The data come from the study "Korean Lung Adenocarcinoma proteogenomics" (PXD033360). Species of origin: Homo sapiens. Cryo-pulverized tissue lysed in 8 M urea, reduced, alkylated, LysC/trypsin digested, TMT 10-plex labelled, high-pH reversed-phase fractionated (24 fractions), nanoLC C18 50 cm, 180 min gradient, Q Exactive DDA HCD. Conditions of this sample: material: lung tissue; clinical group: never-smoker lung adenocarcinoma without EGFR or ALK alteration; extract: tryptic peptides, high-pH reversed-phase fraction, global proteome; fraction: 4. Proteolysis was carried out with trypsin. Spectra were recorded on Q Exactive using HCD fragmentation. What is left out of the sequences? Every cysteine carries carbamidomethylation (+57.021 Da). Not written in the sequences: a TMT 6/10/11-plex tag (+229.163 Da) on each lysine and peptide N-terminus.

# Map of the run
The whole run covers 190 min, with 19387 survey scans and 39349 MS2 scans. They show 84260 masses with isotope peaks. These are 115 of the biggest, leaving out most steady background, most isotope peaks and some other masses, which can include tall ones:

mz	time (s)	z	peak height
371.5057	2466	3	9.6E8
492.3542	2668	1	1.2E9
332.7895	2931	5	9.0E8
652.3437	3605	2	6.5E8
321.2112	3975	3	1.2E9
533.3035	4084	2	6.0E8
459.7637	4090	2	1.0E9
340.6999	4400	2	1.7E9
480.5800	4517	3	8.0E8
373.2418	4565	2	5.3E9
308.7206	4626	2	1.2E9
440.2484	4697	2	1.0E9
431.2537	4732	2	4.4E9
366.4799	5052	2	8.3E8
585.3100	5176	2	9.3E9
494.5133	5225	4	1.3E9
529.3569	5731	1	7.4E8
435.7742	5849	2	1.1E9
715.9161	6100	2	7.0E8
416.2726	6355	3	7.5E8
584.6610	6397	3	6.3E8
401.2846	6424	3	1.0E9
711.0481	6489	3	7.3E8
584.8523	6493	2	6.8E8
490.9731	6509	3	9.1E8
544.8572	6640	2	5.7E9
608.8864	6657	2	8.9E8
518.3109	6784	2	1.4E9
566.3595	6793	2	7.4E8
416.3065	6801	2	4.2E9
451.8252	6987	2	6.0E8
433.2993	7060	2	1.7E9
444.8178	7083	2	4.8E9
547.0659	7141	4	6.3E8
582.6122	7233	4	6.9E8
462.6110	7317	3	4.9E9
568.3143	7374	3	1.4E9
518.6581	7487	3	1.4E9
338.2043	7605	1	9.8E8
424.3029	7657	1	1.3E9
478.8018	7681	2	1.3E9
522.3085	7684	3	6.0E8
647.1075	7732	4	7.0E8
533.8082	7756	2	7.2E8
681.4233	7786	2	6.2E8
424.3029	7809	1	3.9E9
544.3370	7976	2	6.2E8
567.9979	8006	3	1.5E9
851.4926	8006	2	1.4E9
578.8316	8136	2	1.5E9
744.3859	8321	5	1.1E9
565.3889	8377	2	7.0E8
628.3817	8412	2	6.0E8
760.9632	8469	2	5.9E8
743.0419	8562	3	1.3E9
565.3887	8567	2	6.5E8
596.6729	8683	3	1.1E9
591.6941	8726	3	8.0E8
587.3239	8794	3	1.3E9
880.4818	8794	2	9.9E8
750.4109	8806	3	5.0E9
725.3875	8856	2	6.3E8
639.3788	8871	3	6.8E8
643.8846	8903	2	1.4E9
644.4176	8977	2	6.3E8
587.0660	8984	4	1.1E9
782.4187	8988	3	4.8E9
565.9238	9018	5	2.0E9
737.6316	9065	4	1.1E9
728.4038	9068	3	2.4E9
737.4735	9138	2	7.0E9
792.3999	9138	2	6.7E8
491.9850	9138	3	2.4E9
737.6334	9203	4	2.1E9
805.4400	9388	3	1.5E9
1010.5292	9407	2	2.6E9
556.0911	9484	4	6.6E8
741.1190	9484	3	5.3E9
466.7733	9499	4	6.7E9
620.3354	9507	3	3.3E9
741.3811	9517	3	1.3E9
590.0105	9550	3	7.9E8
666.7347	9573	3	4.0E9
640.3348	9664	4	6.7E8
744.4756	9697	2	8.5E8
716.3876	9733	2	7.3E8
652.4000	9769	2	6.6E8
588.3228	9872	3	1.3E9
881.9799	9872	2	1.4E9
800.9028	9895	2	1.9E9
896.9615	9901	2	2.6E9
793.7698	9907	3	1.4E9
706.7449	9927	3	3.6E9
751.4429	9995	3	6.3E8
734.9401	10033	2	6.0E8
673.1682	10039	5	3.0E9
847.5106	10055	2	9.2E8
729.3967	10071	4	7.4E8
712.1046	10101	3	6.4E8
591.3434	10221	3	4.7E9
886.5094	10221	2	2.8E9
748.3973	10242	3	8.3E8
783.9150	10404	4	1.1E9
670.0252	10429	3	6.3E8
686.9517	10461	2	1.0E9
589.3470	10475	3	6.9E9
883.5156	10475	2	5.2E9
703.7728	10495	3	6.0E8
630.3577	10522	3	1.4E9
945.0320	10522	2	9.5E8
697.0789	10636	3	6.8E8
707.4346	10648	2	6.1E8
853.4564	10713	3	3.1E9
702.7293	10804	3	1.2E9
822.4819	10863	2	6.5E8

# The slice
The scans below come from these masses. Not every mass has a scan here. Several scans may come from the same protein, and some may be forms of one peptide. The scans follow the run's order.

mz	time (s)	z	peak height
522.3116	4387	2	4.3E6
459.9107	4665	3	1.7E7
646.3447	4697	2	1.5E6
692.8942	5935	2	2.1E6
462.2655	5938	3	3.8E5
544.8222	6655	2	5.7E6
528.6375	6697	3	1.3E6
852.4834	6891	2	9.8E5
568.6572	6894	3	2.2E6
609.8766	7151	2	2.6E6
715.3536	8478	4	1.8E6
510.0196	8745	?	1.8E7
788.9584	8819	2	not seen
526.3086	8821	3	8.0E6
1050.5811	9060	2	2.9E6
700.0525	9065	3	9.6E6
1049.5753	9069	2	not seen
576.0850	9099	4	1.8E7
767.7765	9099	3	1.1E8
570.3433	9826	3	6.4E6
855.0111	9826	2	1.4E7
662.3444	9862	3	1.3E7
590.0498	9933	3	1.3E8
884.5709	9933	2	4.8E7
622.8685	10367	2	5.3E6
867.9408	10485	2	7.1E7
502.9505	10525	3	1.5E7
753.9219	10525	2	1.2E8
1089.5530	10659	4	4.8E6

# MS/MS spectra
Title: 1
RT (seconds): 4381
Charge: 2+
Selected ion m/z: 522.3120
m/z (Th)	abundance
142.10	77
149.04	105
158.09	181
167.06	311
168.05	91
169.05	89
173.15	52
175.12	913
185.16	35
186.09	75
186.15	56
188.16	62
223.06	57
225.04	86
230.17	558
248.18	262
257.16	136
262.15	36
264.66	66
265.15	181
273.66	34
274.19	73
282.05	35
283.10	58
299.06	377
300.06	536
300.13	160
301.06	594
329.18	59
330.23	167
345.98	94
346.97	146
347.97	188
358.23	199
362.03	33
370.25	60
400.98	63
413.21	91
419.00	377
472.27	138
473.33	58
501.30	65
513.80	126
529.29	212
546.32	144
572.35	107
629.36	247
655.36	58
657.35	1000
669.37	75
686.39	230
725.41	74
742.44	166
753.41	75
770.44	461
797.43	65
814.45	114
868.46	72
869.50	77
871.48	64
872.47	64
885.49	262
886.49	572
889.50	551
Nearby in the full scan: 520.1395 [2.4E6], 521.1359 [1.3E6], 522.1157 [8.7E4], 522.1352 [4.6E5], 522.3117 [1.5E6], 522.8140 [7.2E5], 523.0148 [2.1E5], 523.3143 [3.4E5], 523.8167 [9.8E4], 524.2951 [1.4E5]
ID: QNGQLVR
Certainty: 0.99
From: Mitochondrial fission factor (MFF, Q9GZY8)
Peak assignments: b4 at 657.35 | y1 at 175.12 | tag ion at 230.17 | b5 at 770.44 | a4 at 629.36 | y6 at 686.39 | b3 at 529.29 | b1 at 358.23 | y1-NH3 at 158.09 | a1 at 330.23 | a5 at 742.44 | internal-NGQ at 300.13 | b2 at 472.27 | y2-NH3 at 257.16 | parent-NH3^2+ at 513.80 | y5 at 572.35 | internal-NGQL at 413.21 | b6 at 869.50 | y6-NH3 at 669.37 | b5-NH3 at 753.41 | y2 at 274.19 | a3 at 501.30 | y3-NH3 at 370.25

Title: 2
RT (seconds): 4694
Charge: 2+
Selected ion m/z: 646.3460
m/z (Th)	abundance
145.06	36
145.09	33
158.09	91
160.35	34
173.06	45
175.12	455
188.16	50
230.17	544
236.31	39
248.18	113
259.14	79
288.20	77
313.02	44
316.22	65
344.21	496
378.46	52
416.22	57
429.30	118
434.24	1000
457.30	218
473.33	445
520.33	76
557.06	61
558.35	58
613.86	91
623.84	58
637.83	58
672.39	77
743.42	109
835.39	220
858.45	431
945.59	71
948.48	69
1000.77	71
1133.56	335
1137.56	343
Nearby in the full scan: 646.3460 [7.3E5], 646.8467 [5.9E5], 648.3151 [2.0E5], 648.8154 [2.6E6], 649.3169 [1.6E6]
ID: NITNADSATR
Certainty: 0.99
From: Stomatin (STOM, P27105)
Peak assignments: y4 at 434.24 | tag ion at 230.17 | b1 at 344.21 | y1 at 175.12 | b6 at 858.45 | y8 at 835.39 | b2 at 457.30 | a2 at 429.30 | b5 at 743.42 | y1-NH3 at 158.09 | y2-NH3 at 259.14 | b4 at 672.39 | y9 at 948.48 | a1 at 316.22 | parent-NH3^2+ at 637.83 | b3 at 558.35 | y4-H2O at 416.22

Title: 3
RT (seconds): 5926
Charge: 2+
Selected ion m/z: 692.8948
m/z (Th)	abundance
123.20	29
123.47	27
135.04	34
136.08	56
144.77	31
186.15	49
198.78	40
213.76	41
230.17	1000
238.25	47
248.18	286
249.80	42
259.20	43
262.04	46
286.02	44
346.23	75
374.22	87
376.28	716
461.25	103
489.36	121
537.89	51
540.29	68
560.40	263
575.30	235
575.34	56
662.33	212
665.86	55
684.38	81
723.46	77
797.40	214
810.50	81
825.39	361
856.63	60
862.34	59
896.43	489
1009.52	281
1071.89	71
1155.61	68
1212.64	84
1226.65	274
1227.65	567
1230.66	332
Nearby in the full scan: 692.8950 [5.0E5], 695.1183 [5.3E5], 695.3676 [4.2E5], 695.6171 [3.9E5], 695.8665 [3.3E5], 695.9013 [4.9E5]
ID: GSSNSYAIK
Certainty: 0.99
From: Small ribosomal subunit protein uS7 (RPS5, P46782)
Peak assignments: tag ion at 230.17 | y1 at 376.28 | b7 at 896.43 | b6 at 825.39 | b8 at 1009.52 | y3 at 560.40 | b4 at 575.30 | a6 at 797.40 | b5 at 662.33 | y2 at 489.36 | b3 at 461.25 | b2 at 374.22 | y5 at 810.50 | parent-NH3^2+ at 684.38 | y4 at 723.46 | a2 at 346.23 | immonium Y at 136.08 | a1 at 259.20

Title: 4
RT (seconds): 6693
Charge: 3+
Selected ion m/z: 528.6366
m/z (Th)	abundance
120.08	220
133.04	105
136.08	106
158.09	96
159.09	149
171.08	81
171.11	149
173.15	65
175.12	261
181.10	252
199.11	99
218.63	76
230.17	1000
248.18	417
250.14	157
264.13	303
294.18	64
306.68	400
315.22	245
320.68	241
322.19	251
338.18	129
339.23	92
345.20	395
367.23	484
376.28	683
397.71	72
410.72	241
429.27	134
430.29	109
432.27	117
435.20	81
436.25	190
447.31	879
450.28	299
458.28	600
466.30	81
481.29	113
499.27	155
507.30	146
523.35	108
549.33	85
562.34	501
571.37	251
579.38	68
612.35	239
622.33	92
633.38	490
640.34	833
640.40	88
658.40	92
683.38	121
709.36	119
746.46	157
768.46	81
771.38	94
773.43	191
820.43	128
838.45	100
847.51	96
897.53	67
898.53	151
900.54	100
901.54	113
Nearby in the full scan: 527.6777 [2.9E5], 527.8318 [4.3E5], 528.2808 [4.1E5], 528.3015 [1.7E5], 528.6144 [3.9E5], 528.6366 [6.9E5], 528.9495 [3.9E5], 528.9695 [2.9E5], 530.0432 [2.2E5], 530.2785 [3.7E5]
ID: HCLPTLADAK
Certainty: 0.99
From: BRCA1-A complex subunit RAP80 (UIMC1, Q96RL1)
Peak assignments: tag ion at 230.17 | y2 at 447.31 | b3 at 640.34 | y1 at 376.28 | y3 at 562.34 | y4 at 633.38 | b1 at 367.23 | b2^2+ at 264.13 | internal-PT-H2O at 181.10 | b5-H2O^2+ at 410.72 | b3^2+ at 320.68 | a3 at 612.35 | y5 at 746.46 | a2 at 499.27 | internal-PT-CO at 171.11 | b5-H2O at 820.43 | y2-NH3 at 430.29 | immonium C(cam) at 133.04 | b5 at 838.45 | internal-PT at 199.11 | y6 at 847.51 | b3-H2O at 622.33 | a1 at 339.23

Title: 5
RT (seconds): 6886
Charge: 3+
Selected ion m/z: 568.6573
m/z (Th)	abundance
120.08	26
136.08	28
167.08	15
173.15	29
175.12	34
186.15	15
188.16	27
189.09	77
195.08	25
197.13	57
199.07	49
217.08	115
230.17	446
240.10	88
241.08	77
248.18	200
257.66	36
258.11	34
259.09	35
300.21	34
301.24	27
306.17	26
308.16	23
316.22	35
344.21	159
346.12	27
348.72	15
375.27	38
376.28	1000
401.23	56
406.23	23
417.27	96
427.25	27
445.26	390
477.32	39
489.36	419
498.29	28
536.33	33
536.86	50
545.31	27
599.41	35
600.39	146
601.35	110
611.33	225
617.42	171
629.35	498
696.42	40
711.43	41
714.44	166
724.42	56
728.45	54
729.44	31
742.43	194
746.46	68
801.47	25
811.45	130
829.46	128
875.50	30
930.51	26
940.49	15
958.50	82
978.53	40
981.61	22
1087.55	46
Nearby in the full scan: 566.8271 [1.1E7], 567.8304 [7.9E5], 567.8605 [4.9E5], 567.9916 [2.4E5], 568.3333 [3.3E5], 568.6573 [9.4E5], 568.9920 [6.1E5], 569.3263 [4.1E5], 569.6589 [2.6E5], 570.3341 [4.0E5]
ID: NTPSISEEQIK
Certainty: 0.99
From: Phosphorylated adapter RNA export protein (PHAX, Q9H814)
Peak assignments: y1 at 376.28 | b4 at 629.35 | tag ion at 230.17 | y2 at 489.36 | b2 at 445.26 | b4-H2O at 611.33 | b5 at 742.43 | y3 at 617.42 | a5 at 714.44 | b1 at 344.21 | y3-NH3 at 600.39 | b6-H2O at 811.45 | b6 at 829.46 | internal-SE at 217.08 | a4 at 601.35 | a2 at 417.27 | internal-EQ-H2O at 240.10 | b7 at 958.50 | internal-EE-H2O at 241.08 | internal-SE-CO at 189.09 | y4 at 746.46 | b5-H2O at 724.42 | y4-H2O at 728.45 | internal-SE-H2O at 199.07 | b8 at 1087.55 | internal-EE at 259.09 | a1 at 316.22 | y3-H2O at 599.41 | internal-EQ at 258.11 | y4-NH3 at 729.44 | y5 at 875.50 | b2-H2O at 427.25 | internal-SEE at 346.12 | a7 at 930.51 | b7-H2O at 940.49

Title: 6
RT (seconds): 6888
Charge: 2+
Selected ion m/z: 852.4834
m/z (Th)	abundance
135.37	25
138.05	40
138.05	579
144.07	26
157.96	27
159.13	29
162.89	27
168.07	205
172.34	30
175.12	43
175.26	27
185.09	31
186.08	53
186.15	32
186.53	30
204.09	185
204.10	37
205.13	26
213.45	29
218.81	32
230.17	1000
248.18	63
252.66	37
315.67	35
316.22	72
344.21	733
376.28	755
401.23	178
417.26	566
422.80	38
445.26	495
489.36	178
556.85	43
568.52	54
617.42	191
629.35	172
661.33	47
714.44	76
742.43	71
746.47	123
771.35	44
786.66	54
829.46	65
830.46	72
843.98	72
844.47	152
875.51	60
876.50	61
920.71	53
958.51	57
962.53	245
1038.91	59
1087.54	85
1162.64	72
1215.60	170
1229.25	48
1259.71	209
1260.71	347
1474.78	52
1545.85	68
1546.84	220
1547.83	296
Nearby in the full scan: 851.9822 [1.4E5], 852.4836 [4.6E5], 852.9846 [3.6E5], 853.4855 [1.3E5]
Same neutral mass as scan 5, in a different charge state and at about the same time. The peaks in common include scan 5's b6, b7, b8, y1, y2, y3, y4 and y5.
ID: NTPSISEEQIK
Certainty: 0.99
From: Phosphorylated adapter RNA export protein (PHAX, Q9H814)
Peak assignments: tag ion at 230.17 | y1 at 376.28 | b1 at 344.21 | a2 at 417.26 | b2 at 445.26 | y6 at 962.53 | y9 at 1259.71 | y3 at 617.42 | y2 at 489.36 | b4 at 629.35 | b9 at 1215.60 | y4 at 746.47 | b8 at 1087.54 | a5 at 714.44 | y8 at 1162.64 | parent-NH3^2+ at 843.98 | a1 at 316.22 | b5 at 742.43 | b6 at 829.46 | y5 isotope at 876.50 | y5 at 875.51 | b7 at 958.51 | internal-PS at 185.09

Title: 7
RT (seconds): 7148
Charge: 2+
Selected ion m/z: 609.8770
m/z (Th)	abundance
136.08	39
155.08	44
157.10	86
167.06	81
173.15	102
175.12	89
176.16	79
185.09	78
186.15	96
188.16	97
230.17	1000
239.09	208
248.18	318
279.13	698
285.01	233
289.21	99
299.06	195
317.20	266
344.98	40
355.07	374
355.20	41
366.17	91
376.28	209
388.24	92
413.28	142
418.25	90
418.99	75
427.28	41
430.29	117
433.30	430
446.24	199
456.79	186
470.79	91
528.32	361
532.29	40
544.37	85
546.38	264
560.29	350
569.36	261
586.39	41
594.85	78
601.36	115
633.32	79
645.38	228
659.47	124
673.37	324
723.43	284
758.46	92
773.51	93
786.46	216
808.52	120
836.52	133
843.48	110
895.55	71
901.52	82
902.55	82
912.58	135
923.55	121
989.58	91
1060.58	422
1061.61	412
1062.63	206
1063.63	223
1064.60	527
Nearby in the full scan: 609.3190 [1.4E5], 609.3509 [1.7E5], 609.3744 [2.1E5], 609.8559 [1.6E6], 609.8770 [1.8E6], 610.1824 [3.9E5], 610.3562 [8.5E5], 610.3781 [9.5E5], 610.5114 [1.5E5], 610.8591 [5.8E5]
ID: SENLLGK
Certainty: 0.99
From: Proliferation marker protein Ki-67 (MKI67, P46013) (or a close relative)
Peak assignments: tag ion at 230.17 | y2 at 433.30 | b3 at 560.29 | b4 at 673.37 | b1 at 317.20 | y3 at 546.38 | a4 at 645.38 | b5 at 786.46 | y1 at 376.28 | b2 at 446.24 | y4 at 659.47 | parent-NH3^2+ at 601.36 | b6 at 843.48 | a1 at 289.21 | y5 at 773.51 | a5 at 758.46 | a2 at 418.25 | y6 at 902.55 | a3 at 532.29

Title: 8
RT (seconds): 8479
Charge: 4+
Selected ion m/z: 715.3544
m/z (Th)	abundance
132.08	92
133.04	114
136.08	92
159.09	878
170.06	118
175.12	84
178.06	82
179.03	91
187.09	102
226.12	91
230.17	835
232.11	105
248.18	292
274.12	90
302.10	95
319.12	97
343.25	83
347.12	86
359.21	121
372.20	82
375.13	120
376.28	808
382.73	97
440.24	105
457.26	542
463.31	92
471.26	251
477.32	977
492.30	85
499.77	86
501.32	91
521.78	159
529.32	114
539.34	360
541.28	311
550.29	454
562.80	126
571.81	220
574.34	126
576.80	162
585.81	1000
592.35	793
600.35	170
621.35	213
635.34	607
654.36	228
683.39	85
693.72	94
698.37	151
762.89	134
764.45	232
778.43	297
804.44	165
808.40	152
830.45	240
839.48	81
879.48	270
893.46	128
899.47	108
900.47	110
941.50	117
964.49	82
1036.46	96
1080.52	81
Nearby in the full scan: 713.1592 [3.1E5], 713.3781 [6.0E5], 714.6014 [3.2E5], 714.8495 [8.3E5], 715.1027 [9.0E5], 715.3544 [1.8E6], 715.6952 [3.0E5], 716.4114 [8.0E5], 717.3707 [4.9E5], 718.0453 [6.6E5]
ID: LGTYM[Oxidation]GHTGAVWCVDADWDTK at M+1
Certainty: 0.85
Alternative assignments: another sequence or form, probability 0.15
From: Eukaryotic translation initiation factor 3 subunit I (EIF3I, Q13347)
Peak assignments: y2 at 477.32 | immonium W at 159.09 | tag ion at 230.17 | y1 at 376.28 | y3 at 592.35 | y4 at 778.43 | b6-CH4SO at 804.44 | y5 at 893.46 | y3-H2O at 574.34 | internal-CVD at 375.13 | b7-CH4SO at 941.50 | immonium C(cam) at 133.04 | internal-DAD at 302.10 | immonium Y at 136.08 | b3 at 501.32 | b1 at 343.25 | y6 at 964.49

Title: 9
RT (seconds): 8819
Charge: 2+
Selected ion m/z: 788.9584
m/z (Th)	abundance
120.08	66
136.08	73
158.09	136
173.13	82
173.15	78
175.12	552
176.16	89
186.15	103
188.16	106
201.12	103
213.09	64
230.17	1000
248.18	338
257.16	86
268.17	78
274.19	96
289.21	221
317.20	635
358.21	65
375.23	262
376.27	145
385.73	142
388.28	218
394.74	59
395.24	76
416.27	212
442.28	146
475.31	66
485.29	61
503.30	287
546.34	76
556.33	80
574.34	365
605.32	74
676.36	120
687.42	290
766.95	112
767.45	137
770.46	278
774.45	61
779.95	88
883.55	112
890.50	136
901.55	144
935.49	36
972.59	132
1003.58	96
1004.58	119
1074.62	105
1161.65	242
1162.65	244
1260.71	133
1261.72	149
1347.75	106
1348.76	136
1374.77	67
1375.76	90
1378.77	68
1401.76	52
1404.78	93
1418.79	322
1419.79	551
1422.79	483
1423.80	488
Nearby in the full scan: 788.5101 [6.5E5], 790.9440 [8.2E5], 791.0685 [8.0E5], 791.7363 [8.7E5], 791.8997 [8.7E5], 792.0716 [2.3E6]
ID: SVSALTLATETVR
Certainty: 0.99
From: T-complex protein 1 subunit delta (CCT4, P50991)
Peak assignments: tag ion at 230.17 | b1 at 317.20 | y1 at 175.12 | b4 at 574.34 | b5 at 687.42 | b3 at 503.30 | b6-H2O at 770.46 | y3 at 375.23 | y11 isotope at 1162.65 | y11 at 1161.65 | a1 at 289.21 | a2 at 388.28 | b2 at 416.27 | y12 isotope at 1261.72 | b7 at 901.55 | y1-NH3 at 158.09 | y8 at 890.50 | y12 at 1260.71 | b8 at 972.59 | y6 at 676.36 | y9 isotope at 1004.58 | b7-H2O at 883.55 | y10 at 1074.62 | internal-TV at 201.12 | y2 at 274.19 | y9 at 1003.58 | parent-H2O^2+ at 779.95 | y2-NH3 at 257.16 | internal-TV-CO at 173.13 | b4-H2O at 556.33 | a4 at 546.34 | y5 at 605.32 | a3 at 475.31 | y3-NH3 at 358.21 | b3-H2O at 485.29

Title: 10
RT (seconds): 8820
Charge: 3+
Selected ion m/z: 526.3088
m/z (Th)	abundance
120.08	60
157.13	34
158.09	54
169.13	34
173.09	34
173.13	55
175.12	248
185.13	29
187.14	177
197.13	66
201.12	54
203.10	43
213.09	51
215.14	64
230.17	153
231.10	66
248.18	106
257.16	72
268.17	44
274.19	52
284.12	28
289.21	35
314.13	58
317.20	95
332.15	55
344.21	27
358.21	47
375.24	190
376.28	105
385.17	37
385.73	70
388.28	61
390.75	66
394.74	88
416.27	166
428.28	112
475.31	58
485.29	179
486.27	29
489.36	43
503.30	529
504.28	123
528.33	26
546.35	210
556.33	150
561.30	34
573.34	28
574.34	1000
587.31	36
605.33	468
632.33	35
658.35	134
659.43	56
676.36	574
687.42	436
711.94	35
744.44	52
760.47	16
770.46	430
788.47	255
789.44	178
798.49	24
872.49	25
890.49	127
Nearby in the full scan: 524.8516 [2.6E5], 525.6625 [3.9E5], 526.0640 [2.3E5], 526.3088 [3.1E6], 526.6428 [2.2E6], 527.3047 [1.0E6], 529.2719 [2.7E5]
The same neutral mass as scan 9, in a different charge state and at about the same time. The peaks in common include that scan's b4, b5, y1, y2, y3, y5, y6 and y8.
ID: SVSALTLATETVR
Certainty: 0.99
From: T-complex protein 1 subunit delta (CCT4, P50991)
Peak assignments: b4 at 574.34 | y6 at 676.36 | b3 at 503.30 | y5 at 605.33 | b5 at 687.42 | b6-H2O at 770.46 | b6 at 788.47 | y1 at 175.12 | a4 at 546.35 | y3 at 375.24 | b3-H2O at 485.29 | y7 at 789.44 | internal-LT-CO at 187.14 | b2 at 416.27 | tag ion at 230.17 | b4-H2O at 556.33 | y6-H2O at 658.35 | y8 at 890.49 | y4 at 504.28 | b1 at 317.20 | y2-NH3 at 257.16 | internal-TE at 231.10 | internal-LT-H2O at 197.13 | internal-LT at 215.14 | a2 at 388.28 | internal-TET-H2O at 314.13 | a3 at 475.31 | a5 at 659.43 | internal-TV-CO at 173.13 | internal-TET at 332.15 | internal-TV at 201.12 | y1-NH3 at 158.09 | y2 at 274.19 | internal-TE-H2O at 213.09 | y3-NH3 at 358.21 | internal-TE-CO at 203.10 | y5-H2O at 587.31 | a1 at 289.21 | internal-AT at 173.09 | internal-AL-CO at 157.13 | internal-AL at 185.13 | y4-H2O at 486.27 | y8-H2O at 872.49 | a6 at 760.47

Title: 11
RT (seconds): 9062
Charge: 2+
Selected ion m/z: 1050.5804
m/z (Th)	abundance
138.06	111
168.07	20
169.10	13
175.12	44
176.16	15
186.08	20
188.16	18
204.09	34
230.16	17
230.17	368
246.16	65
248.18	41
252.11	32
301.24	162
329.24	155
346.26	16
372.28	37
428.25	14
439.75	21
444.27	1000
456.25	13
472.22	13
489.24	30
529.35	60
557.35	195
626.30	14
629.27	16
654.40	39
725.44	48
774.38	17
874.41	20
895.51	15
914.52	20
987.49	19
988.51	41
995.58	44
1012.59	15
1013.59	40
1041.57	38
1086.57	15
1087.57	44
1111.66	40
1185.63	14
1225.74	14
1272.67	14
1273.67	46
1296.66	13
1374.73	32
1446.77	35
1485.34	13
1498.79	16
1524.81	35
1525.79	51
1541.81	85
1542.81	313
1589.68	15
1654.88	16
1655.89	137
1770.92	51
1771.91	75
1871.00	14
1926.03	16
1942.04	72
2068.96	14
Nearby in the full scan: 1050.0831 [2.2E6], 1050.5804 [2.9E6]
ID: VDLPATSVVITFHNEAR at M+2
Certainty: 0.99
From: Polypeptide N-acetylgalactosaminyltransferase 2 (GALNT2, Q10471)
Peak assignments: b2 at 444.27 | tag ion at 230.17 | y14 isotope at 1542.81 | b3 at 557.35 | a1 at 301.24 | b1 at 329.24 | y15 isotope at 1655.89 | y14 at 1541.81 | y2 at 246.16 | a3 at 529.35 | b5 at 725.44 | y11 isotope at 1273.67 | y9 isotope at 1087.57 | y1 at 175.12 | y8 isotope at 988.51 | b8 isotope at 1013.59 | b9 at 1111.66 | b4 at 654.40 | internal-HN at 252.11 | y4 at 489.24 | y7 at 874.41 | y8 at 987.49 | y15 at 1654.88 | b8 at 1012.59 | y9 at 1086.57 | b7-H2O at 895.51 | y5 at 626.30 | y11 at 1272.67 | y10 at 1185.63 | internal-PA at 169.10 | y4-NH3 at 472.22 | internal-PATSV at 456.25

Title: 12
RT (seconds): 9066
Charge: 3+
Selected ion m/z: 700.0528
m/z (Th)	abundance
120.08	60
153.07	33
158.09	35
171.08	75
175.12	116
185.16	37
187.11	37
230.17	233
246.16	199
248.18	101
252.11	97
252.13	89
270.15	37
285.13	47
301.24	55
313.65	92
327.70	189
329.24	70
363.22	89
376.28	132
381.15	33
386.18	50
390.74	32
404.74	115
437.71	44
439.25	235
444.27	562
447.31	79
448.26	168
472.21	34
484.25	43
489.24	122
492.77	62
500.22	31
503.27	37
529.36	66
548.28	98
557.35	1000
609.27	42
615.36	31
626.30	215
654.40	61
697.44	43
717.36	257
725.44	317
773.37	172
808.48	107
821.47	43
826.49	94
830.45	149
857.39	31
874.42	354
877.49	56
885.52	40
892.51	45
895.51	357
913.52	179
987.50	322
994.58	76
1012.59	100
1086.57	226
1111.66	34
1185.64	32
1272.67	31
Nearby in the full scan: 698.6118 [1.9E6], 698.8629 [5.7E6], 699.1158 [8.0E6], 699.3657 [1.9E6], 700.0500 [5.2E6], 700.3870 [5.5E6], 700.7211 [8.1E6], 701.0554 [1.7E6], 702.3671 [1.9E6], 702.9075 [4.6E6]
ID: VDLPATSVVITFHNEAR
Certainty: 0.99
From: Polypeptide N-acetylgalactosaminyltransferase 2 (GALNT2, Q10471)
Peak assignments: b3 at 557.35 | b2 at 444.27 | b7-H2O at 895.51 | y7 at 874.42 | y8 at 987.50 | b5 at 725.44 | tag ion at 230.17 | y9 at 1086.57 | y5 at 626.30 | y2 at 246.16 | b7 at 913.52 | y6 at 773.37 | y4 at 489.24 | y1 at 175.12 | b6-H2O at 808.48 | b8 at 1012.59 | internal-HN at 252.11 | b6 at 826.49 | y5^2+ at 313.65 | internal-PAT-H2O at 252.13 | b8-H2O at 994.58 | b1 at 329.24 | a3 at 529.36 | b4 at 654.40 | immonium F at 120.08 | a1 at 301.24 | internal-TFH at 386.18 | internal-FH at 285.13 | y7^2+ at 437.71 | a5 at 697.44 | y5-NH3 at 609.27 | a7 at 885.52 | internal-SV at 187.11 | internal-PAT at 270.15 | y1-NH3 at 158.09 | b9 at 1111.66 | y4-NH3 at 472.21 | internal-HNE at 381.15 | y10 at 1185.64 | internal-TFHN at 500.22 | y7-NH3 at 857.39 | y11 at 1272.67

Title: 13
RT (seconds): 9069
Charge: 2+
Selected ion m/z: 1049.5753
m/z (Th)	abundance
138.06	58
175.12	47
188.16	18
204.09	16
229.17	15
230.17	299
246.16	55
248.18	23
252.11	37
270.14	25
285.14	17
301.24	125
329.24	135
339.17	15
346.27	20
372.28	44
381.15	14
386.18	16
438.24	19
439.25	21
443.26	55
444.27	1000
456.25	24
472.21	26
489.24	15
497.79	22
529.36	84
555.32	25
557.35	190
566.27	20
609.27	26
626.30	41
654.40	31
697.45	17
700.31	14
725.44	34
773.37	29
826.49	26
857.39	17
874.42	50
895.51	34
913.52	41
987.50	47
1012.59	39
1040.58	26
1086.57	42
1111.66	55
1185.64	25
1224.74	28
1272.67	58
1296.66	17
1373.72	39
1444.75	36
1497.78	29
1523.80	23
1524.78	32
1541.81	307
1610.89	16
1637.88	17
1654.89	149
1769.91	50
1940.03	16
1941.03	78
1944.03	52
Same neutral mass as scan 12, in a different charge state and at about the same time. Recurring here: that scan's y4, y5, y6, y7, y8, y9, y10 and y11.
ID: VDLPATSVVITFHNEAR
Certainty: 0.99
From: Polypeptide N-acetylgalactosaminyltransferase 2 (GALNT2, Q10471)
Peak assignments: b2 at 444.27 | y14 at 1541.81 | tag ion at 230.17 | b3 at 557.35 | y15 at 1654.89 | b1 at 329.24 | a1 at 301.24 | a3 at 529.36 | y11 at 1272.67 | y2 at 246.16 | b9 at 1111.66 | y16 at 1769.91 | y7 at 874.42 | y8 at 987.50 | y1 at 175.12 | y9 at 1086.57 | b7 at 913.52 | y5 at 626.30 | y12 at 1373.72 | b8 at 1012.59 | internal-HN at 252.11 | y13 at 1444.75 | b7-H2O at 895.51 | b5 at 725.44 | y14-NH3 at 1524.78 | b4 at 654.40 | y6 at 773.37 | b10 at 1224.74 | parent-H2O^2+ at 1040.58 | b6 at 826.49 | y4-NH3 at 472.21 | y5-NH3 at 609.27 | internal-PATSVV at 555.32 | internal-PAT at 270.14 | y10 at 1185.64 | internal-PATSV at 456.25 | y14-H2O at 1523.80 | a5 at 697.45 | y7-NH3 at 857.39 | internal-FH at 285.14 | internal-TFH at 386.18 | y4 at 489.24 | internal-HNE at 381.15

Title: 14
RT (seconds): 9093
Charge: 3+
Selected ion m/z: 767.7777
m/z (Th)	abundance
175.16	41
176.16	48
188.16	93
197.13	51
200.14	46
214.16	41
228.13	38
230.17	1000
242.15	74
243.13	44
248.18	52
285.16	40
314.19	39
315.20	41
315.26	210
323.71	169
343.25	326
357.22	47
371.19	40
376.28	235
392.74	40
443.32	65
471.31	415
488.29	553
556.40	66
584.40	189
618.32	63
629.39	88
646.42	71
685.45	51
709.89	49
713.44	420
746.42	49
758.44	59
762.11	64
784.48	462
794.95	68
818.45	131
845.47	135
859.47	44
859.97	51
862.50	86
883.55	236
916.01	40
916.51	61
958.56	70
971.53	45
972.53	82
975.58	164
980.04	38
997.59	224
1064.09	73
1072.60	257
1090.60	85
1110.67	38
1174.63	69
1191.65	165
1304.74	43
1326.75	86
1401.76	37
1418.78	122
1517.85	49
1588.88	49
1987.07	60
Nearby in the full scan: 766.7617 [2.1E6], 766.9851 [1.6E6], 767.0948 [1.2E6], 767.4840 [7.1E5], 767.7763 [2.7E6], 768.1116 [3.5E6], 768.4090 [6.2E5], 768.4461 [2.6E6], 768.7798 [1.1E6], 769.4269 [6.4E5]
ID: LQLEAVNITDLSENRK
Certainty: 0.99
From: Interleukin-1 receptor antagonist protein (IL1RN, P18510)
Peak assignments: tag ion at 230.17 | y6^2+ at 488.29 | b5 at 784.48 | b4 at 713.44 | b2 at 471.31 | b1 at 343.25 | y7-H2O at 1072.60 | b6 at 883.55 | y1 at 376.28 | b7 at 997.59 | a1 at 315.26 | b3 at 584.40 | y3^2+ at 323.71 | y8 at 1191.65 | y6 at 975.58 | y5-NH3 at 845.47 | y10 at 1418.78 | y3-NH3 at 629.39 | y5 at 862.50 | b10 at 1326.75 | y7 at 1090.60 | internal-QL at 242.15 | y3 at 646.42 | y6-NH3 at 958.56 | y8-NH3 at 1174.63 | y12^2+ at 794.95 | a3 at 556.40 | a2 at 443.32 | parent-NH3^3+ at 762.11 | y14^2+ isotope at 916.51 | y4-NH3 at 758.44 | a4 at 685.45 | y13^2+ isotope at 859.97 | y11 at 1517.85 | y12 at 1588.88 | y10^2+ at 709.89 | internal-NI-CO at 200.14 | y15-NH3^2+ at 971.53 | internal-LE at 243.13 | y13^2+ at 859.47 | y9 at 1304.74 | internal-QL-CO at 214.16 | y3-NH3^2+ at 315.20 | internal-QLE at 371.19 | internal-AVN at 285.16 | y14^2+ at 916.01 | internal-NI at 228.13 | b8 at 1110.67 | y15^2+ at 980.04 | y10-NH3 at 1401.76

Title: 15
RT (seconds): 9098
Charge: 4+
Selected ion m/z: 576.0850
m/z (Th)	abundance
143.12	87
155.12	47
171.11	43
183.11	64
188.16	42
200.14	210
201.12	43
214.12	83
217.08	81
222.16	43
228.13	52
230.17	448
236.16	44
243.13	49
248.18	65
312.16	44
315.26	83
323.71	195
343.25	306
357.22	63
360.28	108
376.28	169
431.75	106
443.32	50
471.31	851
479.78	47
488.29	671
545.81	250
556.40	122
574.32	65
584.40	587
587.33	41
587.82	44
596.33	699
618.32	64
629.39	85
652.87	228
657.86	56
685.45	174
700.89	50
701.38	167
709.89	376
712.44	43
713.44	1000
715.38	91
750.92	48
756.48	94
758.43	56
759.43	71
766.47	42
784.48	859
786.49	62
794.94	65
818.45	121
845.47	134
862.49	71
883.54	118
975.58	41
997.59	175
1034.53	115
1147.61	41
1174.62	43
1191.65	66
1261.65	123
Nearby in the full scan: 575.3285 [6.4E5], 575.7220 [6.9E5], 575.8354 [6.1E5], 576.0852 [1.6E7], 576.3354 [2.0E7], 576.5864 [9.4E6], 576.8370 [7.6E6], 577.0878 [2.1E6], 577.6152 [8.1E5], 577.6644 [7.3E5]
The same neutral mass as scan 14, at another charge and at about the same time. Shared peaks include that scan's y1, y3^2+, y5, y6, y6^2+, y8, y10^2+ and y12^2+.
ID: LQLEAVNITDLSENRK
Certainty: 0.99
From: Interleukin-1 receptor antagonist protein (IL1RN, P18510)
Peak assignments: b4 at 713.44 | b5 at 784.48 | b2 at 471.31 | y8^2+ at 596.33 | y6^2+ at 488.29 | b3 at 584.40 | tag ion at 230.17 | y10^2+ at 709.89 | b1 at 343.25 | y7^2+ at 545.81 | y9^2+ at 652.87 | internal-NI-CO at 200.14 | y3^2+ at 323.71 | b7 at 997.59 | a4 at 685.45 | y1 at 376.28 | y10-NH3^2+ at 701.38 | y5-NH3 at 845.47 | a3 at 556.40 | b6 at 883.54 | y5^2+ at 431.75 | a5 at 756.48 | internal-AV-CO at 143.12 | y3-NH3 at 629.39 | internal-VN at 214.12 | a1 at 315.26 | internal-TD at 217.08 | y11^2+ at 759.43 | y5 at 862.49 | y8 at 1191.65 | y12^2+ at 794.94 | internal-LS-H2O at 183.11 | y4-NH3 at 758.43 | internal-NI at 228.13 | y10-H2O^2+ at 700.89 | a2 at 443.32 | internal-LE at 243.13 | y11-NH3^2+ at 750.92 | y6-NH3^2+ at 479.78 | y8-NH3^2+ at 587.82 | internal-AV at 171.11 | y8-NH3 at 1174.62 | internal-LS at 201.12 | b5-H2O at 766.47 | y8-H2O^2+ at 587.33 | y6 at 975.58

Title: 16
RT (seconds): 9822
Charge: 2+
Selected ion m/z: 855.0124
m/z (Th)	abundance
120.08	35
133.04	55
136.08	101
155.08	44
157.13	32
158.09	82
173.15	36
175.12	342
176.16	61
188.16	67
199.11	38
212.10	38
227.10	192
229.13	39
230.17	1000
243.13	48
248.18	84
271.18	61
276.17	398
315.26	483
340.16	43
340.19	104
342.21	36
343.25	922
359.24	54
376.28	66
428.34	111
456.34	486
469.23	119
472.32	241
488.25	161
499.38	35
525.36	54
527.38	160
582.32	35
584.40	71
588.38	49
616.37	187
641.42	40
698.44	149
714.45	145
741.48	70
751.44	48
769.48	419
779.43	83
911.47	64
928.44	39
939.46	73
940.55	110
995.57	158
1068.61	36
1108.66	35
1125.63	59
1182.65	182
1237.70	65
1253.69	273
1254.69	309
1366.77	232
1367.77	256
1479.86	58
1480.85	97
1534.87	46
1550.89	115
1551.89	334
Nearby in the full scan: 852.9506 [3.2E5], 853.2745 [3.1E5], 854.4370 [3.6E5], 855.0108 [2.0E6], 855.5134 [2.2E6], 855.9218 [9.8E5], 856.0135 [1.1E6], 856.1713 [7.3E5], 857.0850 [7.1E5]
ID: LIAGGGAPEIELALR
Certainty: 0.99
From: T-complex protein 1 subunit delta (CCT4, P50991)
Peak assignments: tag ion at 230.17 | b1 at 343.25 | b2 at 456.34 | a1 at 315.26 | b7 at 769.48 | y1 at 175.12 | y13 isotope at 1254.69 | y13 at 1253.69 | y14 isotope at 1367.77 | y4 at 472.32 | y14 at 1366.77 | internal-PE at 227.10 | y12 at 1182.65 | b3 at 527.38 | b9 at 995.57 | b6 at 698.44 | y6 at 714.45 | internal-PEIE at 469.23 | a2 at 428.34 | y8 at 940.55 | internal-PEI at 340.19 | y1-NH3 at 158.09 | b4 at 584.40 | a7 at 741.48 | b11 at 1237.70 | y2-NH3 at 271.18 | y11 at 1125.63 | y3 at 359.24 | internal-EI at 243.13 | b5 at 641.42 | internal-PE-CO at 199.11 | y3-NH3 at 342.21 | y10 at 1068.61 | a3 at 499.38 | b10 at 1108.66

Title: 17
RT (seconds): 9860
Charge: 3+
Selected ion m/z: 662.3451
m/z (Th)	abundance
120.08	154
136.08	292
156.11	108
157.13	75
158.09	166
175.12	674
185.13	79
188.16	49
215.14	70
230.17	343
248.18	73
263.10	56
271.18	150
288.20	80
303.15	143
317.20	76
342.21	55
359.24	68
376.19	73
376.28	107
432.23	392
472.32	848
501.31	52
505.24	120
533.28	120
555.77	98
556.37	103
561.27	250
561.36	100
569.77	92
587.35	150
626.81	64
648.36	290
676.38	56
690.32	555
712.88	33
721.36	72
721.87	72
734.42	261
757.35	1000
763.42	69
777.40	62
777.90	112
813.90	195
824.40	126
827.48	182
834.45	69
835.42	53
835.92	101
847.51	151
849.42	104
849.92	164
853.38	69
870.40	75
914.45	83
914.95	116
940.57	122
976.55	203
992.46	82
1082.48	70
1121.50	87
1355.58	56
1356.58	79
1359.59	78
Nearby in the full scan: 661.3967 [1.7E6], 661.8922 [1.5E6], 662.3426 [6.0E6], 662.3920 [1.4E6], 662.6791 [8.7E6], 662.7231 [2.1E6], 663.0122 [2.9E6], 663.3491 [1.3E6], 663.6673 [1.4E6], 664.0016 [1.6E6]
ID: SDEEYRELFDLALR
Certainty: 0.99
From: Cytoplasmic FMR1-interacting protein 2 (CYFIP2, Q96F07)
Peak assignments: b10^2+ at 757.35 | y4 at 472.32 | y1 at 175.12 | b4 at 690.32 | b2 at 432.23 | tag ion at 230.17 | immonium Y at 136.08 | y10^2+ at 648.36 | y6 at 734.42 | b3 at 561.27 | y8 at 976.55 | b11^2+ at 813.90 | y1-NH3 at 158.09 | b12^2+ isotope at 849.92 | immonium F at 120.08 | y7 at 847.51 | y2-NH3 at 271.18 | y5 at 587.35 | b6^2+ at 505.24 | a3 at 533.28 | y12^2+ isotope at 777.90 | b12^2+ at 849.42 | b7^2+ at 569.77 | b7-NH3 at 1121.50 | b6-NH3 at 992.46 | y2 at 288.20 | internal-LA at 185.13 | b1 at 317.20 | internal-LA-CO at 157.13 | internal-LFD at 376.19 | b5 at 853.38 | y3 at 359.24 | y12^2+ at 777.40 | internal-FD at 263.10 | y3-NH3 at 342.21 | y11^2+ at 712.88

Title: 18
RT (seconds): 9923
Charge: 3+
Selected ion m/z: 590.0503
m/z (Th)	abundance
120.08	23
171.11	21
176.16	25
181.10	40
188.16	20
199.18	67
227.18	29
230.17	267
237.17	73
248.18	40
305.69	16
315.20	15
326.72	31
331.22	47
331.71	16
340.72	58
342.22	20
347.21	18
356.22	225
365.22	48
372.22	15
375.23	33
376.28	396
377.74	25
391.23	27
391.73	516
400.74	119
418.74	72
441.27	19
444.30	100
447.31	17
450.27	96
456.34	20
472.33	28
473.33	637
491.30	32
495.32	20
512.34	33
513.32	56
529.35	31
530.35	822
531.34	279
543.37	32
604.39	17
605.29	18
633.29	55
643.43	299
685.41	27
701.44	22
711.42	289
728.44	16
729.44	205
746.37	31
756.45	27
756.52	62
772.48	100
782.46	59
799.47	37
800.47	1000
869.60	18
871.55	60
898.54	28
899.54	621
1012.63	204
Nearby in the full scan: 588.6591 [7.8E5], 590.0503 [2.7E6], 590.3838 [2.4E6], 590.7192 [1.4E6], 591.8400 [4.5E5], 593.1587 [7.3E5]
ID: TLSPTAVLILGPK
Certainty: 0.99
From: BPI fold-containing family B member 1 (BPIFB1, Q8TDL5)
Peak assignments: b6 at 800.47 | y3 at 530.35 | y2 at 473.33 | b7 at 899.54 | y1 at 376.28 | y4 at 643.43 | b5-H2O at 711.42 | b3 at 531.34 | tag ion at 230.17 | b5 at 729.44 | b8 at 1012.63 | b2 at 444.30 | a6 at 772.48 | y2^2+ at 237.17 | internal-LI-CO at 199.18 | y5 at 756.52 | a7 at 871.55 | b6-H2O at 782.46 | b3-H2O at 513.32 | b1 at 331.22 | y3-H2O at 512.34 | internal-LI at 227.18 | a5 at 701.44 | internal-AV at 171.11 | y6 at 869.60

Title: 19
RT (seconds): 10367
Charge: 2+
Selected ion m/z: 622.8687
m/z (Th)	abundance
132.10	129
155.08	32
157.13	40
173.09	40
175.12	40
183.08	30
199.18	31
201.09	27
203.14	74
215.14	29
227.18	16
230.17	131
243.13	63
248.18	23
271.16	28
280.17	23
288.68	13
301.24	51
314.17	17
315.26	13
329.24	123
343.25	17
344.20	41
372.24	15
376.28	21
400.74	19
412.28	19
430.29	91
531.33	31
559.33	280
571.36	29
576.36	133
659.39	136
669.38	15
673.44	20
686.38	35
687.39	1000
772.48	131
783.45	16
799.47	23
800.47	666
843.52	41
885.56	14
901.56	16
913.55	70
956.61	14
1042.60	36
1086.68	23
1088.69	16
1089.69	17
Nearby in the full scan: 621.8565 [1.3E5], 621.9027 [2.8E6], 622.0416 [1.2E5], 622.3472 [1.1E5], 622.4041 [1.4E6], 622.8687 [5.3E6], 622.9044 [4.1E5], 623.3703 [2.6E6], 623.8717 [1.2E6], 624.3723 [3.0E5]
ID: VTEQLIEAI
Certainty: 0.99
From: Calcium/calmodulin-dependent protein kinase type II subunit delta (CAMK2D, Q13557) (or a close relative)
Peak assignments: b4 at 687.39 | b5 at 800.47 | b3 at 559.33 | a4 at 659.39 | tag ion at 230.17 | a5 at 772.48 | y1 at 132.10 | b1 at 329.24 | b2 at 430.29 | y2 at 203.14 | b6 at 913.55 | internal-IE at 243.13 | a1 at 301.24 | internal-EA-CO at 173.09 | b7 at 1042.60 | a3 at 531.33 | internal-LI-CO at 199.18 | internal-EA-H2O at 183.08 | internal-IE-CO at 215.14 | internal-EA at 201.09 | b2-H2O at 412.28 | y3-H2O at 314.17 | internal-LI at 227.18 | b5-NH3 at 783.45 | b4-H2O at 669.38 | a6 at 885.56

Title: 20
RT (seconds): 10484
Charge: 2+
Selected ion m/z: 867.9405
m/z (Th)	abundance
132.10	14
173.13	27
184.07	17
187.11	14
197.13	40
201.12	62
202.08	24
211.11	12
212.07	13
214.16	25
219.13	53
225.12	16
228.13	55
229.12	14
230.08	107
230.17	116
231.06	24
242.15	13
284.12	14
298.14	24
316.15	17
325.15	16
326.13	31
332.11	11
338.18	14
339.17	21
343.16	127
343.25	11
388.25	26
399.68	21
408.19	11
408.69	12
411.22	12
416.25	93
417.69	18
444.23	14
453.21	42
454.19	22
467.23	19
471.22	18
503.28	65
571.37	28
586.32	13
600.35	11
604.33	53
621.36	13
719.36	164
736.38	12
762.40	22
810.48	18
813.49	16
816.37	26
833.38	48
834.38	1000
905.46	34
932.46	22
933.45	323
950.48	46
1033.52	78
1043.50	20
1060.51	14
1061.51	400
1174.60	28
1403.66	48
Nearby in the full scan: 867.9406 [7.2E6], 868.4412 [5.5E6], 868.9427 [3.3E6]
ID: WSTDDVQINDISL
Certainty: 0.99
From: Small ribosomal subunit protein uS7 (RPS5, P46782)
Peak assignments: b5 at 834.38 | b7 at 1061.51 | b6 at 933.45 | b4 at 719.36 | internal-DVQ at 343.16 | tag ion at 230.17 | internal-ND at 230.08 | b1 at 416.25 | a7 at 1033.52 | b2 at 503.28 | y2-H2O at 201.12 | internal-VQ at 228.13 | y2 at 219.13 | b3 at 604.33 | b10 at 1403.66 | a6 at 905.46 | b8 at 1174.60 | a1 at 388.25 | b5-H2O at 816.37 | internal-QI-CO at 214.16 | internal-ND-CO at 202.08 | internal-DD at 231.06 | internal-DIS-H2O at 298.14 | b7-H2O at 1043.50 | internal-QIND at 471.22 | internal-DIS at 316.15 | y1 at 132.10 | internal-DI at 229.12 | internal-QI at 242.15 | b3-H2O at 586.32 | internal-TDD at 332.11

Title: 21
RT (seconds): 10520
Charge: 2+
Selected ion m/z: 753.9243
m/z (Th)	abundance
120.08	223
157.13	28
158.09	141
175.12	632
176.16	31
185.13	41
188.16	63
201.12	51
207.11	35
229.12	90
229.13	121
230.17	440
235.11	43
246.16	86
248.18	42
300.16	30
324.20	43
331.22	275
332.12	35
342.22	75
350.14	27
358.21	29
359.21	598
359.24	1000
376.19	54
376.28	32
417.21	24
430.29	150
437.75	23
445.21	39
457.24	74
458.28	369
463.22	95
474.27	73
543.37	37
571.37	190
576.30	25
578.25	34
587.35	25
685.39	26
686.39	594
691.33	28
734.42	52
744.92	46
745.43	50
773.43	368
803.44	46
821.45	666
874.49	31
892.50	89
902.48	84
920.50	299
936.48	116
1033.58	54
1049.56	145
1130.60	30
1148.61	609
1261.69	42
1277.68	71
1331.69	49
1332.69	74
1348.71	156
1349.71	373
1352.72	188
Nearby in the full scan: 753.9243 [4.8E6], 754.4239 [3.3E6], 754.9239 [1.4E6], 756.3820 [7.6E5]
ID: EVLDSFLDLAR
Certainty: 0.99
From: Neutral amino acid transporter B(0) (SLC1A5, Q15758)
Peak assignments: y3 at 359.24 | y7 at 821.45 | y1 at 175.12 | b8 at 1148.61 | b1 at 359.21 | b4 at 686.39 | tag ion at 230.17 | b2 at 458.28 | b5 at 773.43 | b6 at 920.50 | a1 at 331.22 | immonium F at 120.08 | b3 at 571.37 | a2 at 430.29 | y9 at 1049.56 | y1-NH3 at 158.09 | y2-NH3 at 229.13 | y8 at 936.48 | internal-LDSF at 463.22 | internal-LD at 229.12 | a6 at 892.50 | y2 at 246.16 | b6-H2O at 902.48 | y3-NH3 at 342.22 | y4-NH3 at 457.24 | y4 at 474.27 | b7 at 1033.58 | internal-FLD at 376.19 | y6 at 734.42 | internal-LD-CO at 201.12 | a5 at 745.43 | y7-H2O at 803.44 | parent-H2O^2+ at 744.92 | internal-SF at 235.11 | b9 at 1261.69 | internal-LA at 185.13 | a3 at 543.37 | internal-SF-CO at 207.11 | internal-DSF-H2O at 332.12 | internal-DLA at 300.16 | b8-H2O at 1130.60 | internal-LA-CO at 157.13 | internal-DSF at 350.14 | y5 at 587.35

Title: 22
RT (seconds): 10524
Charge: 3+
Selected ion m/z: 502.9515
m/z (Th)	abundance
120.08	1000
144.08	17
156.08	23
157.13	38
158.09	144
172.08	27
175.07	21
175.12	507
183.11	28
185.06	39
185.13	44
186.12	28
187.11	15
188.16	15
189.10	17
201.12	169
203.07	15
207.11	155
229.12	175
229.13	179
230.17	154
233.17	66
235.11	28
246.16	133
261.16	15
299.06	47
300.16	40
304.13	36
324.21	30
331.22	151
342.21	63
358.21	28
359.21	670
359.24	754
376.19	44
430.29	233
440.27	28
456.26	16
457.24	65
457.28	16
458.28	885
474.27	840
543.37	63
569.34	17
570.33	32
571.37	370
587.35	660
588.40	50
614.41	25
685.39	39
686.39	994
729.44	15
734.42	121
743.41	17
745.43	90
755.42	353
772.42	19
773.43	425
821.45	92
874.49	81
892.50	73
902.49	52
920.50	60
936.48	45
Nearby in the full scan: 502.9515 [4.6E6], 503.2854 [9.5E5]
Same neutral mass as scan 21, in a different charge state and at about the same time. The peaks in common include scan 21's y1, y2, y3, y4, y5, y6, y7 and y8.
ID: EVLDSFLDLAR
Certainty: 0.99
From: Neutral amino acid transporter B(0) (SLC1A5, Q15758)
Peak assignments: immonium F at 120.08 | b4 at 686.39 | b2 at 458.28 | y4 at 474.27 | y3 at 359.24 | b1 at 359.21 | y5 at 587.35 | y1 at 175.12 | b5 at 773.43 | b3 at 571.37 | b5-H2O at 755.42 | a2 at 430.29 | y2-NH3 at 229.13 | internal-LD at 229.12 | internal-LD-CO at 201.12 | internal-SF-CO at 207.11 | tag ion at 230.17 | a1 at 331.22 | y1-NH3 at 158.09 | y2 at 246.16 | y6 at 734.42 | y7 at 821.45 | a5 at 745.43 | a6 at 892.50 | internal-FL-CO at 233.17 | y4-NH3 at 457.24 | y3-NH3 at 342.21 | a3 at 543.37 | b6 at 920.50 | b6-H2O at 902.49 | y8 at 936.48 | internal-FLD at 376.19 | internal-LA at 185.13 | internal-DLA at 300.16 | internal-DS-H2O at 185.06 | internal-LA-CO at 157.13 | y5-NH3 at 570.33 | b2-H2O at 440.27 | internal-SF at 235.11 | internal-DS-CO at 175.07 | y5-H2O at 569.34 | y4-H2O at 456.26 | internal-DS at 203.07 | internal-FL at 261.16

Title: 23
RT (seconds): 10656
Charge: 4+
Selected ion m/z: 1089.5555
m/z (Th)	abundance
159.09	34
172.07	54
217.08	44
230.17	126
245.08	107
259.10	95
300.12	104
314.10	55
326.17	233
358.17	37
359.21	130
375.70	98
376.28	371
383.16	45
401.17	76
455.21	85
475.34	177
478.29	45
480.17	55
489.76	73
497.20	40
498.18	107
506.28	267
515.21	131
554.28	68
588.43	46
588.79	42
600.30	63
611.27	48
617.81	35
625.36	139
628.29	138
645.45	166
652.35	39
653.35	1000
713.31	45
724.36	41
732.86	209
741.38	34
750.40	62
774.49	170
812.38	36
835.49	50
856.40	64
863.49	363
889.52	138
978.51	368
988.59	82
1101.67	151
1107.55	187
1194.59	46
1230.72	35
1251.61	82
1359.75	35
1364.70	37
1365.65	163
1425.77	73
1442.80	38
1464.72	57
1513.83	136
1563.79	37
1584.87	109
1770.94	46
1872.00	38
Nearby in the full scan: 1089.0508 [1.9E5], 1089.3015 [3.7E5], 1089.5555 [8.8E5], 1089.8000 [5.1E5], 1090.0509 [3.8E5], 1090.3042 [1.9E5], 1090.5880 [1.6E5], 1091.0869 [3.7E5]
ID: EFFPLDESGNVVPSDTNILDTWAAM[Oxidation]EELVDEGLVK at M+1
Certainty: 0.70
Alternative assignments: EFFPLDESGNVVP[Oxidation]SDTNILDTWAAMEELVDEGLVK at M+1, probability 0.10; EFFPLDESGNVVPSDTNILDTW[Oxidation]AAMEELVDEGLVK at M+1, probability 0.05; another sequence or form, probability 0.15
From: Aldo-keto reductase family 1 member B1 (AKR1B1, P15121)
Peak assignments (best match): b3 at 653.35 | y1 at 376.28 | b6 at 978.51 | b5 at 863.49 | b2 at 506.28 | internal-PLD at 326.17 | b7 at 1107.55 | y2 at 475.34 | y5 at 774.49 | y4 at 645.45 | b10 at 1365.65 | y8 at 1101.67 | a3 at 625.36 | y6 at 889.52 | internal-PSDTNI at 628.29 | y12-CH4SO at 1513.83 | internal-PSDTN at 515.21 | b1 at 359.21 | tag ion at 230.17 | y13-CH4SO at 1584.87 | internal-DE at 245.08 | internal-PSD at 300.12 | internal-SGN at 259.10 | internal-PLDE at 455.21 | b9 at 1251.61 | y7 at 988.59 | internal-PSDT at 401.17 | b4 at 750.40 | b11 at 1464.72 | internal-GN at 172.07 | a5 at 835.49 | y14-CH4SO at 1770.94 | y3 at 588.43 | b8 at 1194.59 | a2 at 478.29 | internal-ES at 217.08 | y15-CH4SO at 1872.00 | y11-CH4SO at 1442.80 | b12 at 1563.79 | internal-SGNV at 358.17 | y10 at 1359.75 | y9 at 1230.72 | immonium W at 159.09

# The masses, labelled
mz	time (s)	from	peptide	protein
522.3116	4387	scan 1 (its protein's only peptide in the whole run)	QNGQLVR	MFF (rests on one peptide)
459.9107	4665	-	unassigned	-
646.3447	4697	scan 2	NITNADSATR	STOM
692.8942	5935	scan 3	GSSNSYAIK	RPS5
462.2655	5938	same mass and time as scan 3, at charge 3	GSSNSYAIK	RPS5
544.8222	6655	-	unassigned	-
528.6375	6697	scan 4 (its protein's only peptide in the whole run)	HCLPTLADAK	UIMC1 (rests on one peptide)
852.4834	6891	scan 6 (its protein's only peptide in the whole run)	NTPSISEEQIK	PHAX (rests on one peptide)
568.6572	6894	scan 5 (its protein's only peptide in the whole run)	NTPSISEEQIK	PHAX (rests on one peptide)
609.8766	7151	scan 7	SENLLGK	MKI67 (or a close relative)
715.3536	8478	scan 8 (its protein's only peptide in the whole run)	LGTYM[Oxidation]GHTGAVWCVDADWDTK at M+1	EIF3I (rests on one peptide)
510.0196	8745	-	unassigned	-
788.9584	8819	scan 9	SVSALTLATETVR	CCT4
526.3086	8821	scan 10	SVSALTLATETVR	CCT4
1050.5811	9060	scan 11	VDLPATSVVITFHNEAR at M+2	GALNT2
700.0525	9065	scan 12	VDLPATSVVITFHNEAR	GALNT2
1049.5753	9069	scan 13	VDLPATSVVITFHNEAR	GALNT2
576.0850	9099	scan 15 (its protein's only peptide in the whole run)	LQLEAVNITDLSENRK	IL1RN (rests on one peptide)
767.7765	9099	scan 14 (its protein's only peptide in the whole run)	LQLEAVNITDLSENRK	IL1RN (rests on one peptide)
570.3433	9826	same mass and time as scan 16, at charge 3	LIAGGGAPEIELALR	CCT4
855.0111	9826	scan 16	LIAGGGAPEIELALR	CCT4
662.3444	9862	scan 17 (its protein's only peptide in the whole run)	SDEEYRELFDLALR	CYFIP2 (rests on one peptide)
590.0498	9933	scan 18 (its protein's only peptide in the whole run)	TLSPTAVLILGPK	BPIFB1 (rests on one peptide)
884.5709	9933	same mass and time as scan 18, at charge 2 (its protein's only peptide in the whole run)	TLSPTAVLILGPK	BPIFB1 (rests on one peptide)
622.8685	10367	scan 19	VTEQLIEAI	CAMK2D (or a close relative)
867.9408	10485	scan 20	WSTDDVQINDISL	RPS5
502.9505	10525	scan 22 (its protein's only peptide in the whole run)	EVLDSFLDLAR	SLC1A5 (rests on one peptide)
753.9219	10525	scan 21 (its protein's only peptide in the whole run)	EVLDSFLDLAR	SLC1A5 (rests on one peptide)
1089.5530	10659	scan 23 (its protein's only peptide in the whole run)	EFFPLDESGNVVPSDTNILDTWAAM[Oxidation]EELVDEGLVK at M+1 (site uncertain)	AKR1B1 (rests on one peptide)

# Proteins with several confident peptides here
- Scans 3 and 20: 2 peptides of Small ribosomal subunit protein uS7 (RPS5, P46782). These scans cover residues 23-35 and 183-191 of its 204 residues.
- Scans 9, 10 and 16: 2 peptides of T-complex protein 1 subunit delta (CCT4, P50991). These scans cover residues 421-435 and 515-527 of its 539 residues.